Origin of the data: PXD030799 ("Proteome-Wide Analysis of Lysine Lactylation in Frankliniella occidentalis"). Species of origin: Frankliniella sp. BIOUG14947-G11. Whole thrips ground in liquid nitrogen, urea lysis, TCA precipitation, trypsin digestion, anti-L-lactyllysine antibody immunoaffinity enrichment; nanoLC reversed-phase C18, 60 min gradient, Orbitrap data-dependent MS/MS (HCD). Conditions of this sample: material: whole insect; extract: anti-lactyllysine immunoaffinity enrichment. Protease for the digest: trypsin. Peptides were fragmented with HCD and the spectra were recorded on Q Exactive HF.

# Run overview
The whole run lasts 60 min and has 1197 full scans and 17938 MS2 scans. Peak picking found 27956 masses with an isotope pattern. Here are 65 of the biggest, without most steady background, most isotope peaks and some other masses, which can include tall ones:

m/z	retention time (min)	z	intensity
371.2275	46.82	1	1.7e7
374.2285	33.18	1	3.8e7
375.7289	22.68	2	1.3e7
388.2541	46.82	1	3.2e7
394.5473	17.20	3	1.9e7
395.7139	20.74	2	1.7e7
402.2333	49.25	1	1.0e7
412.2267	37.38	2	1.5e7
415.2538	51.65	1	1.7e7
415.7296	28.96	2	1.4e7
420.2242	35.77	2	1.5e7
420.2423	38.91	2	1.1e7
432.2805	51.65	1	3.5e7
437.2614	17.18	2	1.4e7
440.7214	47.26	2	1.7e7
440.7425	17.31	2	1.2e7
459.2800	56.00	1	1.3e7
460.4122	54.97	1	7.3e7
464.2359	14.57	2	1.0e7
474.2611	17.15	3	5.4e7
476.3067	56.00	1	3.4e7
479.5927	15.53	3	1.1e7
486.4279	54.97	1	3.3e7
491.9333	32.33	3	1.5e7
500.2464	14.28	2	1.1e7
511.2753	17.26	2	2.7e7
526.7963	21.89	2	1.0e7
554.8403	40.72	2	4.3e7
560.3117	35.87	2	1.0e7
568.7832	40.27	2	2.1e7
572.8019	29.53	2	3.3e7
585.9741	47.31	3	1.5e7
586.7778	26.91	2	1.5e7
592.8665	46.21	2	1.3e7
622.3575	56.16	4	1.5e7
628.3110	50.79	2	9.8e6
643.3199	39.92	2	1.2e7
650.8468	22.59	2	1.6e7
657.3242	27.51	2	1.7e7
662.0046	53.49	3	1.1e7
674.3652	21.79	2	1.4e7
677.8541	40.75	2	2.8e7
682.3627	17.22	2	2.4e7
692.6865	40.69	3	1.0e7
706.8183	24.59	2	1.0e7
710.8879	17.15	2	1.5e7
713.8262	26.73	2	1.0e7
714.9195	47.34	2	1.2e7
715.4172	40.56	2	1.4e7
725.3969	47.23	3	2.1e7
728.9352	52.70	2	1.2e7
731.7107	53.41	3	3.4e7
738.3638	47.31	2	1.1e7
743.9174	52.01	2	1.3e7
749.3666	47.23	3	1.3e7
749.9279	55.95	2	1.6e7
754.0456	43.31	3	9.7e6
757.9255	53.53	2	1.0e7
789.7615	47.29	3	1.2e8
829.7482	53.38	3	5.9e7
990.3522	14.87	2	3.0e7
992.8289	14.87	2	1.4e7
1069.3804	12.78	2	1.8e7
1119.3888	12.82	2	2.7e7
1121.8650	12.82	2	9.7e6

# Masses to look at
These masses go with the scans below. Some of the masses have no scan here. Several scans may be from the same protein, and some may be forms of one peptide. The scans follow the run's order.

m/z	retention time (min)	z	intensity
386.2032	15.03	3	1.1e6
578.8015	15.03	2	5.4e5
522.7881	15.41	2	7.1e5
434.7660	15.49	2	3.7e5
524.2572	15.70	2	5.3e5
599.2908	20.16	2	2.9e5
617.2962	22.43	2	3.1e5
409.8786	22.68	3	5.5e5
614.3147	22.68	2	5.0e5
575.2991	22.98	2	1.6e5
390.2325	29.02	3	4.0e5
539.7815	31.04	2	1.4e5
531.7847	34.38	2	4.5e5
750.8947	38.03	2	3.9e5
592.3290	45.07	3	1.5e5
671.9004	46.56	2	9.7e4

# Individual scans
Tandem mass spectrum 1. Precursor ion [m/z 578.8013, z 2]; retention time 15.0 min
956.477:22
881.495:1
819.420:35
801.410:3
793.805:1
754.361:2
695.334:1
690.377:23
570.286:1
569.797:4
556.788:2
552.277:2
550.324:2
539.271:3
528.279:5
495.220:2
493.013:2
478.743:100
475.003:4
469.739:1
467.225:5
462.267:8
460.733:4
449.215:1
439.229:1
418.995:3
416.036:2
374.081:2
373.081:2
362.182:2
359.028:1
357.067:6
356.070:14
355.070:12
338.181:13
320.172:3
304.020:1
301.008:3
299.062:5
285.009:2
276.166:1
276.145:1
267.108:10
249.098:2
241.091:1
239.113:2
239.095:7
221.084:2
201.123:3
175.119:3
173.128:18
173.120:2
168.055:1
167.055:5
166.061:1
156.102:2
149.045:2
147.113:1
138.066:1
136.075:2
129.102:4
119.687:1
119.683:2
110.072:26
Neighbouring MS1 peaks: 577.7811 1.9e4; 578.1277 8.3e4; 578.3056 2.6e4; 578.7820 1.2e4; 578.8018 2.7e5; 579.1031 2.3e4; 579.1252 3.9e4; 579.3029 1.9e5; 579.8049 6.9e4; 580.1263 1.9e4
Annotation:
* 478.743 = y7^2
* 819.420 = y6
* 110.072 = Imm-H
* 690.377 = y5
* 956.477 = y7
* 173.128 = a2
* 338.181 = b3
* 267.108 = internal HE
* 462.267 = y3
* 467.225 = b4
* 528.279 = y8^2
* 569.797 = parent-H2O^2
* 320.172 = b3-H2O
* 201.123 = b2
* 175.119 = y1
* 801.410 = y6-H2O
* 495.220 = internal HELD
* 249.098 = internal HE-H2O
* 239.113 = internal HE-CO
* 276.166 = y2
* 570.286 = parent-NH3^2
* 695.334 = b6
* 449.215 = b4-H2O
* 469.739 = y7-H2O^2
* 439.229 = a4
Best candidate: TVHELDK[Carboxymethyl]TR
Posterior probability: 75%
Close rivals: anything else (25%)

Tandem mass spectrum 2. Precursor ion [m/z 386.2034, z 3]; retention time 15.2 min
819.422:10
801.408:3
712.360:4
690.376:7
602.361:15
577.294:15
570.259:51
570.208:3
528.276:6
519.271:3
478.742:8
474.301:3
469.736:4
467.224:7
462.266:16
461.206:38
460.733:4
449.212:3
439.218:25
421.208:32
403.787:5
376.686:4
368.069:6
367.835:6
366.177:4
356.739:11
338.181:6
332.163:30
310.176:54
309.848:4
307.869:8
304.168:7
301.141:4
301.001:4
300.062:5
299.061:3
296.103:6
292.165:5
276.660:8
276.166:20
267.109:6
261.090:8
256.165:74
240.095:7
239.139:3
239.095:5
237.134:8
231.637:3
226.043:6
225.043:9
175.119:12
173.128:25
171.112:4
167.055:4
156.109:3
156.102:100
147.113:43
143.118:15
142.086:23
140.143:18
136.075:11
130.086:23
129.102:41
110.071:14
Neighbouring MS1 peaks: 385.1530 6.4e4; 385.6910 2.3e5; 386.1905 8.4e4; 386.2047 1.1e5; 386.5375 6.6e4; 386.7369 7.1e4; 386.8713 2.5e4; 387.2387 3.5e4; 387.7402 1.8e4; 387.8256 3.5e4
Annotation:
* 173.128 = a2
* 276.166 = y2
* 462.266 = y3
* 577.294 = y4
* 110.071 = Imm-H
* 175.119 = y1
* 819.422 = y6
* 478.742 = y7^2
* 467.224 = b4
* 690.376 = y5
* 338.181 = b3
* 528.276 = y8^2
* 469.736 = y7-H2O^2
* 801.408 = y6-H2O
* 519.271 = y8-H2O^2
* 231.637 = y3^2
* 449.212 = b4-H2O
Best candidate: TVHELDK[Carboxymethyl]TR
Posterior probability: 75%
Close rivals: anything else (25%)

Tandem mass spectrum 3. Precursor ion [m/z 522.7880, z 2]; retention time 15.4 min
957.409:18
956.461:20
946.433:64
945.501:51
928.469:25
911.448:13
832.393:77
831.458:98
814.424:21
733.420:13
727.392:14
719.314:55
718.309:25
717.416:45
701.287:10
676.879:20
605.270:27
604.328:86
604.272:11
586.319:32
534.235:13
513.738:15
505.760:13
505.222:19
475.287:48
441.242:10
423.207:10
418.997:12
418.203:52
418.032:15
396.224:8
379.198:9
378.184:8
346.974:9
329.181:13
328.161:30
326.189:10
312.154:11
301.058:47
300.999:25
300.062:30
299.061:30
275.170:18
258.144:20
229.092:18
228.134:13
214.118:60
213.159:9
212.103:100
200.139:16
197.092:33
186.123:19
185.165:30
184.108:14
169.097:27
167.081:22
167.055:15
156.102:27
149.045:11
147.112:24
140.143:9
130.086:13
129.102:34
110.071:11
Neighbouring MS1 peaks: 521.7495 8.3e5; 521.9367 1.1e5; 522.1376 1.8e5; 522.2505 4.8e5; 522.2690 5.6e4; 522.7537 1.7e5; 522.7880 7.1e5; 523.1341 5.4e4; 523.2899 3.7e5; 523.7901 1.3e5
Annotation:
* 831.458 = y6
* 604.328 = y4
* 214.118 = b2
* 945.501 = y7
* 475.287 = y3
* 717.416 = y5
* 129.102 = y1-H2O
* 197.092 = b2-NH3
* 586.319 = y4-H2O
* 328.161 = b3
* 928.469 = y7-NH3
* 147.112 = y1
* 814.424 = y6-NH3
* 258.144 = y2-NH3
* 186.123 = a2
* 275.170 = y2
* 130.086 = y1-NH3
* 441.242 = b4
Best candidate: VNNLEK[Lactyl]QK
Posterior probability: 90%
Close rivals: none

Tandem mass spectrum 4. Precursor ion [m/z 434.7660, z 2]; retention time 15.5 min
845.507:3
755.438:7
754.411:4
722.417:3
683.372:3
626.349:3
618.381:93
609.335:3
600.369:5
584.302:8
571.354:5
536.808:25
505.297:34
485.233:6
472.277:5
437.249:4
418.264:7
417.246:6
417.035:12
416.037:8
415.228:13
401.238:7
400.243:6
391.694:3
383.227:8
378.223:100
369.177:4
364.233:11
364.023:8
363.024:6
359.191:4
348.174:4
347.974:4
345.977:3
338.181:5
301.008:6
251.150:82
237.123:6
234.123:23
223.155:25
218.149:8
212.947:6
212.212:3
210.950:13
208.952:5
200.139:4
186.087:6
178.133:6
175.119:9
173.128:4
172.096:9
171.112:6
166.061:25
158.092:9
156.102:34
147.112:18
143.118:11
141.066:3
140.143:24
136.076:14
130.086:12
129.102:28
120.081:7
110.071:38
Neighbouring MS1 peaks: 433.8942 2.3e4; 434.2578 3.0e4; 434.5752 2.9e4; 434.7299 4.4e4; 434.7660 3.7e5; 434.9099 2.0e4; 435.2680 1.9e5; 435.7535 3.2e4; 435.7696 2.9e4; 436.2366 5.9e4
Annotation:
* 378.223 = y6^2
* 618.381 = y5
* 251.150 = b2
* 110.071 = Imm-H
* 505.297 = y4
* 129.102 = y1-H2O
* 223.155 = a2
* 147.112 = y1
* 130.086 = y1-NH3
* 364.233 = b3
* 218.149 = y2
* 418.264 = y3
* 401.238 = y3-NH3
* 755.438 = y6
* 472.277 = internal LSK[Lactyl]A
* 338.181 = internal HLS
* 600.369 = y5-H2O
* 200.139 = y2-H2O
* 359.191 = internal SK[Lactyl]A
* 722.417 = b6
Best candidate: LHLSK[Lactyl]AK
Posterior probability: 90%
Close rivals: none

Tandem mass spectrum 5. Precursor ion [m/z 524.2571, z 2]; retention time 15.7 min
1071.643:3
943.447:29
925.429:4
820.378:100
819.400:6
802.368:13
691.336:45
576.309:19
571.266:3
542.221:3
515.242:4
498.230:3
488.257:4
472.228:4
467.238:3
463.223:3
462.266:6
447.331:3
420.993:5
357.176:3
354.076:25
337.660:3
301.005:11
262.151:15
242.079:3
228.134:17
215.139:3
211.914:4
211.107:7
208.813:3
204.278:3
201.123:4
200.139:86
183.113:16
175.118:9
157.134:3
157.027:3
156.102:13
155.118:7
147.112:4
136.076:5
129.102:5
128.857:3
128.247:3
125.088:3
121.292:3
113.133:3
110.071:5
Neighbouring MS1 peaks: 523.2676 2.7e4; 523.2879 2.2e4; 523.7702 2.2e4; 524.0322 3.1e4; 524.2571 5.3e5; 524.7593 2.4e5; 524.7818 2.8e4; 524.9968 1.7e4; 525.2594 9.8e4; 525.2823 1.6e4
Annotation:
* 820.378 = y6
* 200.139 = a2
* 691.336 = y5
* 576.309 = y4
* 228.134 = b2
* 262.151 = y2
* 802.368 = y6-H2O
* 175.118 = y1
* 211.107 = b2-NH3
* 462.266 = y3
* 467.238 = y7^2
* 357.176 = b3
* 337.660 = y5-NH3^2
Best candidate: NLEDNK[Lactyl]SR
Posterior probability: 90%
Close rivals: none

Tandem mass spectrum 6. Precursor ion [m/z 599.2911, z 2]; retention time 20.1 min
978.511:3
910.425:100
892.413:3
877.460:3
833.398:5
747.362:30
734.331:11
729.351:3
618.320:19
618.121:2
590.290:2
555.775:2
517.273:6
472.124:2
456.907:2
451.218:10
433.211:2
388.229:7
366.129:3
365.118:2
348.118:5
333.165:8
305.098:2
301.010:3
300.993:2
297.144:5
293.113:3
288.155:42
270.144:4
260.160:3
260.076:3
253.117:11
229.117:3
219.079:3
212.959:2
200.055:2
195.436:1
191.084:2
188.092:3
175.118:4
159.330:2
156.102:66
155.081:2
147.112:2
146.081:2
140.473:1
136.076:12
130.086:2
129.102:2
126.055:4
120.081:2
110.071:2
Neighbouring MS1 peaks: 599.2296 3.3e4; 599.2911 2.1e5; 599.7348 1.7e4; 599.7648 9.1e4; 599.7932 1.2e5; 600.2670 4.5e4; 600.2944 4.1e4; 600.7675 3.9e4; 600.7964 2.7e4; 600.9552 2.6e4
Annotation:
* 910.425 = y8
* 288.155 = b2
* 747.362 = y7
* 618.320 = y6
* 136.076 = Imm-Y
* 451.218 = b3
* 388.229 = y4
* 517.273 = y5
* 270.144 = b2-H2O
* 175.118 = y1
* 293.113 = internal YE
* 892.413 = y8-H2O
* 260.160 = a2
* 729.351 = y7-H2O
* 555.775 = y9^2
* 590.290 = parent-H2O^2
* 433.211 = b3-H2O
Best candidate: SK[Lactyl]YETEAAAR
Posterior probability: 90%
Close rivals: none

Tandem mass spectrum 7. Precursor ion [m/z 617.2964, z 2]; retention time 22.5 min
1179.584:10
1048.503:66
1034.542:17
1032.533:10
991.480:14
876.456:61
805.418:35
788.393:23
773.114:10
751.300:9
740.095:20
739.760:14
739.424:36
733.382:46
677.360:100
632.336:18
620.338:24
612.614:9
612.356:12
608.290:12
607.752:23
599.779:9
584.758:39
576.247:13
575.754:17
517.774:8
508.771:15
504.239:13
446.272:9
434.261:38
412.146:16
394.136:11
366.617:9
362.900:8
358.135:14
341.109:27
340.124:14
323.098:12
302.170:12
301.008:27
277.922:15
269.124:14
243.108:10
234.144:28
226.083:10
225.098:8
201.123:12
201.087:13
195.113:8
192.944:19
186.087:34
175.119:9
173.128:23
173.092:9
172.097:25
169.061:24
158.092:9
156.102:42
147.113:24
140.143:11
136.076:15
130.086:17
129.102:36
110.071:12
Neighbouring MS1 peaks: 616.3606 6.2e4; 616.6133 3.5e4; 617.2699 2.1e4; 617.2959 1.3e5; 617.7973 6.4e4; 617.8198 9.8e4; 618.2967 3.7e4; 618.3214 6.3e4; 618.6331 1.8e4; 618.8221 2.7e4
Annotation:
* 677.360 = y5
* 1048.503 = y9
* 876.456 = y7
* 434.261 = y3
* 129.102 = y1-H2O
* 805.418 = y6
* 186.087 = b2
* 234.144 = y2
* 341.109 = b4-NH3
* 147.113 = y1
* 620.338 = y4
* 169.061 = b2-NH3
* 788.393 = y6-NH3
* 130.086 = y1-NH3
* 412.146 = b5-NH3
* 358.135 = b4
* 340.124 = b4-H2O
* 991.480 = y8
* 608.290 = parent-H2O^2
* 226.083 = b3-NH3
* 243.108 = b3
* 158.092 = a2
* 225.098 = b3-H2O
Best candidate: ANGDAQGWK[Lactyl]SK
Posterior probability: 90%
Close rivals: none

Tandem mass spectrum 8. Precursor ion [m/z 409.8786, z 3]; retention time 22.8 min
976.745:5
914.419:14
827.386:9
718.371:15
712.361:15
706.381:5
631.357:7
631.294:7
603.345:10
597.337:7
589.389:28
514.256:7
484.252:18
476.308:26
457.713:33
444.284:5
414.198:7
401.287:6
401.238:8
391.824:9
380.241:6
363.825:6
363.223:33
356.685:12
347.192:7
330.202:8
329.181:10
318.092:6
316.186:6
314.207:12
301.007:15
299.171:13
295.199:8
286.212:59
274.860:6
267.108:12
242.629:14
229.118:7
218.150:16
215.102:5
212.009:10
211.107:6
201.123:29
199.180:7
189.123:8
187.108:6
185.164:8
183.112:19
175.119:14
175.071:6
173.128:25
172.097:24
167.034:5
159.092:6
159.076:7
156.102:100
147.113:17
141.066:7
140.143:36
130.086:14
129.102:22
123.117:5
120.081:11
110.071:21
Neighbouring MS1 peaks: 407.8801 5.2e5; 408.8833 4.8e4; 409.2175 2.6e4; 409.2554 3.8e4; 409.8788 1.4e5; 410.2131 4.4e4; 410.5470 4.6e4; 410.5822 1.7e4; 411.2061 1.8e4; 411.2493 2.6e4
Annotation:
* 286.212 = a2
* 457.713 = y8^2
* 201.123 = b3^2
* 173.128 = a1
* 129.102 = y1-H2O
* 110.071 = Imm-H
* 484.252 = y4
* 147.113 = y1
* 218.150 = y2
* 712.361 = y6
* 130.086 = y1-NH3
* 914.419 = y8
* 242.629 = y4^2
* 299.171 = y5^2
* 267.108 = internal HE
* 314.207 = b2
* 356.685 = y6^2
* 329.181 = y3-H2O
* 827.386 = y7
* 401.238 = b3
* 229.118 = internal DL
* 597.337 = y5
* 514.256 = y9^2
* 347.192 = y3
* 631.294 = b5
* 414.198 = y7^2
* 318.092 = internal SDD
Best candidate: K[Lactyl]LSDDLHEAK
Posterior probability: 90%
Close rivals: none

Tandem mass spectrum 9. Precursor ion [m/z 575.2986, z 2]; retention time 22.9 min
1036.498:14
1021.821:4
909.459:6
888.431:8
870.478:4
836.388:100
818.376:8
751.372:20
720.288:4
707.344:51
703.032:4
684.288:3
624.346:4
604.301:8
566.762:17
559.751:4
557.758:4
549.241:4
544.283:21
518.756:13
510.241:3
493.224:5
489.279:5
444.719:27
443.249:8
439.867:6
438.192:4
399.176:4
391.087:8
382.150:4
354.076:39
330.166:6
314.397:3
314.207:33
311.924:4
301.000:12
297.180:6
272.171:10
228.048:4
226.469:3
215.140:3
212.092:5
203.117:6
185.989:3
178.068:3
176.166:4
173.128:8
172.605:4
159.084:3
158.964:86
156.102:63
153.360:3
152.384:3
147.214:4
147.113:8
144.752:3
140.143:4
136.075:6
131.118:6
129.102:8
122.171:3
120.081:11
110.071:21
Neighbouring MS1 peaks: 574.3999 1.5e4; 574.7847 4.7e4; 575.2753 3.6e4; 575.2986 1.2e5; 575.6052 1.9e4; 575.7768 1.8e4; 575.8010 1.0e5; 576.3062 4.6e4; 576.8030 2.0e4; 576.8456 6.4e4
Annotation:
* 836.388 = y7
* 707.344 = y6
* 314.207 = b2
* 544.283 = y5
* 1036.498 = y8
* 518.756 = y8^2
* 272.171 = y2
* 443.249 = b3
* 818.376 = y7-H2O
* 297.180 = b2-NH3
* 136.075 = Imm-Y
* 493.224 = internal K[Lactyl]EY
* 510.241 = y8-NH3^2
Best candidate: LK[Lactyl]EYGNTPR
Posterior probability: 90%
Close rivals: none

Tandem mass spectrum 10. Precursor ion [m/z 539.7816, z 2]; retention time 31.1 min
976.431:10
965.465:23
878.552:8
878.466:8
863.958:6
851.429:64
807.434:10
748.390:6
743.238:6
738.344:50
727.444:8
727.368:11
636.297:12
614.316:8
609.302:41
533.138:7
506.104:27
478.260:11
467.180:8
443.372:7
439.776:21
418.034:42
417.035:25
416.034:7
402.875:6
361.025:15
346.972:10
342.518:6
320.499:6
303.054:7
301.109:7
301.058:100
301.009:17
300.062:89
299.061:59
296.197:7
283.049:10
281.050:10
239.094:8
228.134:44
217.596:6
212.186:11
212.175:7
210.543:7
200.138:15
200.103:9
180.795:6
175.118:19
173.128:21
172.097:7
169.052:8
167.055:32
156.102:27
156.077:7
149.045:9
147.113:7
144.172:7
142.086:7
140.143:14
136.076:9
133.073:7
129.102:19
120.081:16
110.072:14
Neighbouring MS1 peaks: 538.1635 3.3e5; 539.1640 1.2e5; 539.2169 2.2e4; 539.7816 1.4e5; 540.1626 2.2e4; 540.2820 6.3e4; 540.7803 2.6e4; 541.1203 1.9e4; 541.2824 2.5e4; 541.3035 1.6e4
Annotation:
* 851.429 = y6
* 738.344 = y5
* 228.134 = b2
* 609.302 = y4
* 965.465 = y7
* 175.118 = y1
* 200.138 = a2
Best candidate: INIEM[Oxidation]K[Lactyl]SR
Posterior probability: 75%
Close rivals: anything else (25%)

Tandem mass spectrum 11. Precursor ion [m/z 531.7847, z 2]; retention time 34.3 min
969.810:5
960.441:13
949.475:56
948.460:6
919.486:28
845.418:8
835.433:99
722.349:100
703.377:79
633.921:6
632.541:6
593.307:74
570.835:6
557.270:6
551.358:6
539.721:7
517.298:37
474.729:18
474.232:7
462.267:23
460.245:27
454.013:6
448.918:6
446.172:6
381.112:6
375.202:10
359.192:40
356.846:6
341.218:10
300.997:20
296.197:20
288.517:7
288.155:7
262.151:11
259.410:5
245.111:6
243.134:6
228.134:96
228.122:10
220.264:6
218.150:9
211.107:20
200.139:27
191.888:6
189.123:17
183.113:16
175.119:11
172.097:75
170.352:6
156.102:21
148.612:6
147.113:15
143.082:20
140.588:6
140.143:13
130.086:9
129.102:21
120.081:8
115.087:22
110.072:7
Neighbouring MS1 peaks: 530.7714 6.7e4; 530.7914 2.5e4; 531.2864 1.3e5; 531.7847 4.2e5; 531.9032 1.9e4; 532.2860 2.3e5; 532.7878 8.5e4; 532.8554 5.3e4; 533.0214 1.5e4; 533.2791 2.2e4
Annotation:
* 722.349 = y5
* 835.433 = y6
* 228.134 = b2
* 593.307 = y4
* 949.475 = y7
* 200.139 = a2
* 462.267 = y3
* 211.107 = b2-NH3
* 262.151 = y2
* 175.119 = y1
* 341.218 = b3
* 288.155 = y4-H2O^2
* 243.134 = internal IE
Best candidate: INIEMK[Lactyl]SR
Posterior probability: 90%
Close rivals: none

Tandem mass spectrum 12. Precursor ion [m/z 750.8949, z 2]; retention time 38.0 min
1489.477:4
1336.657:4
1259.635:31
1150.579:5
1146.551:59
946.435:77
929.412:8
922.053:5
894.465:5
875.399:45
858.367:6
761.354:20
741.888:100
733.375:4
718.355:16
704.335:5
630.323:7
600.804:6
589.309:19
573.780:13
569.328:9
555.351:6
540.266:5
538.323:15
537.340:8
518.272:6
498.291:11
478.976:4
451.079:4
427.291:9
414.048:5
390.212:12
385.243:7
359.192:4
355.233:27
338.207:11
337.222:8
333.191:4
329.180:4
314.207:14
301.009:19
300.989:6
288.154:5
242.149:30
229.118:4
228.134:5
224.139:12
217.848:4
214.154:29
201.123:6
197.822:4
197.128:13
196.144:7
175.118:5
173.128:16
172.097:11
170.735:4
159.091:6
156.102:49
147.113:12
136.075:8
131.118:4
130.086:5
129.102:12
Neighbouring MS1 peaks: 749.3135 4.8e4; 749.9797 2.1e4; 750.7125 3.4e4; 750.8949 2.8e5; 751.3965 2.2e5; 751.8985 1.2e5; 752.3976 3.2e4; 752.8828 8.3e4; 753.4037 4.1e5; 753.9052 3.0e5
Annotation:
* 741.888 = parent-H2O^2
* 946.435 = y9
* 1146.551 = y10
* 875.399 = y8
* 1259.635 = y11
* 242.149 = b2
* 214.154 = a2
* 355.233 = b3
* 761.354 = y7
* 589.309 = y5
* 538.323 = b4-NH3
* 314.207 = internal IK[Lactyl]
* 573.780 = y10^2
* 147.113 = y1
* 129.102 = y1-H2O
* 224.139 = b2-H2O
* 390.212 = y3
* 338.207 = b3-NH3
* 427.291 = internal LIK[Lactyl]
* 537.340 = b4-H2O
* 337.222 = b3-H2O
* 929.412 = y9-NH3
* 630.323 = y11^2
* 385.243 = internal IK[Lactyl]A
* 518.272 = y4
* 159.091 = Imm-W
* 858.367 = y8-NH3
* 555.351 = b4
* 704.335 = y6
* 1150.579 = b11-H2O
* 894.465 = b8-H2O
* 130.086 = y1-NH3
* 333.191 = y2
* 1336.657 = b12-H2O
Best candidate: QLIK[Lactyl]ANGDAQGWK
Posterior probability: 90%
Close rivals: none

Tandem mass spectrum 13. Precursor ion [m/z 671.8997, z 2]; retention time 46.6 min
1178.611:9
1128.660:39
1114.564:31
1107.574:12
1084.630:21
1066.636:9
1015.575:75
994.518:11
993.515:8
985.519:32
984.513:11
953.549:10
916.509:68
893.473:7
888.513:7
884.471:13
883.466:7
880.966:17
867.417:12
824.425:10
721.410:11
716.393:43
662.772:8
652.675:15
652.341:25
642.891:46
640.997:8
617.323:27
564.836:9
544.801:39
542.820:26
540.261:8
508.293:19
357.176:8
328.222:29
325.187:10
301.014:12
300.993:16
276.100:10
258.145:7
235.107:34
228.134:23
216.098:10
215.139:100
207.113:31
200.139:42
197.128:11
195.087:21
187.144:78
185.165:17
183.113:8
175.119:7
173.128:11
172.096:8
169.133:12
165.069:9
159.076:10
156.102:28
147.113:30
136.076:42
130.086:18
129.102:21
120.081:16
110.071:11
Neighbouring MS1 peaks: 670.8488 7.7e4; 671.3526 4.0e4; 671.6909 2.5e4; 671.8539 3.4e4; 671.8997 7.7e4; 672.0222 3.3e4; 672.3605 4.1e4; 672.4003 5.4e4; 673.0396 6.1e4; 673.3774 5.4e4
Annotation:
* 215.139 = b2
* 187.144 = a2
* 1015.575 = y8
* 916.509 = y7
* 716.393 = y6
* 200.139 = internal NL-CO
* 1128.660 = y9
* 147.113 = y1
* 328.222 = b3
* 617.323 = y5
* 228.134 = internal NL
* 129.102 = y1-H2O
* 508.293 = y8^2
* 130.086 = y1-NH3
* 197.128 = b2-H2O
* 564.836 = y9^2
* 357.176 = internal NLE
* 258.145 = y2-H2O
Best candidate: TLIVK[Lactyl]VNNLEK
Posterior probability: 90%
Close rivals: none

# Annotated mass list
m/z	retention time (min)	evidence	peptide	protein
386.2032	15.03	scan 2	TVHELDK[Carboxymethyl]TR (uncertain)	Paramyosin (A0A9C6XB10), if the peptide is right
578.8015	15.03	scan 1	TVHELDK[Carboxymethyl]TR (uncertain)	Paramyosin (A0A9C6XB10), if the peptide is right
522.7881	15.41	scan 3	VNNLEK[Lactyl]QK	Paramyosin (A0A9C6XB10)
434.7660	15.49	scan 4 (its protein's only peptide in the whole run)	LHLSK[Lactyl]AK	Translocating chain-associated membrane protein 1 (A0A9C6TZ32) (rests on one peptide)
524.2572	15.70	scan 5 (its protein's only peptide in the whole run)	NLEDNK[Lactyl]SR	Enoyl-CoA delta isomerase 1, mitochondrial (A0A6J1T3M9) (rests on one peptide)
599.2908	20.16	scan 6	SK[Lactyl]YETEAAAR	Paramyosin (A0A9C6XB10)
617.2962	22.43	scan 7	ANGDAQGWK[Lactyl]SK	Paramyosin (A0A9C6XB10)
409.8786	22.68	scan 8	K[Lactyl]LSDDLHEAK	Paramyosin (A0A9C6XB10)
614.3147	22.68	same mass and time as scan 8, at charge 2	K[Lactyl]LSDDLHEAK	Paramyosin (A0A9C6XB10)
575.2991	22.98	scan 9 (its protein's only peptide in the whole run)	LK[Lactyl]EYGNTPR	ABC-type glutathione-S-conjugate transporter (A0A9C6U0P0) (rests on one peptide)
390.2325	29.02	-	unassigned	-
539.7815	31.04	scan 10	INIEM[Oxidation]K[Lactyl]SR (uncertain)	Paramyosin (A0A9C6XB10), if the peptide is right
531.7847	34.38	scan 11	INIEMK[Lactyl]SR	Paramyosin (A0A9C6XB10)
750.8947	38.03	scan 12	QLIK[Lactyl]ANGDAQGWK	Paramyosin (A0A9C6XB10)
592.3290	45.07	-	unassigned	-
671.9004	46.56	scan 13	TLIVK[Lactyl]VNNLEK	Paramyosin (A0A9C6XB10)

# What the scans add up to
- Scans 3, 6, 7, 8, 11, 12 and 13: 7 peptides of Paramyosin (LOC113214604, A0A9C6XB10, Frankliniella occidentalis). These scans cover residues 257-279, 303-315, 349-356 and 401-410 of its 484 residues. Scans 1, 2 and 10 may belong here too.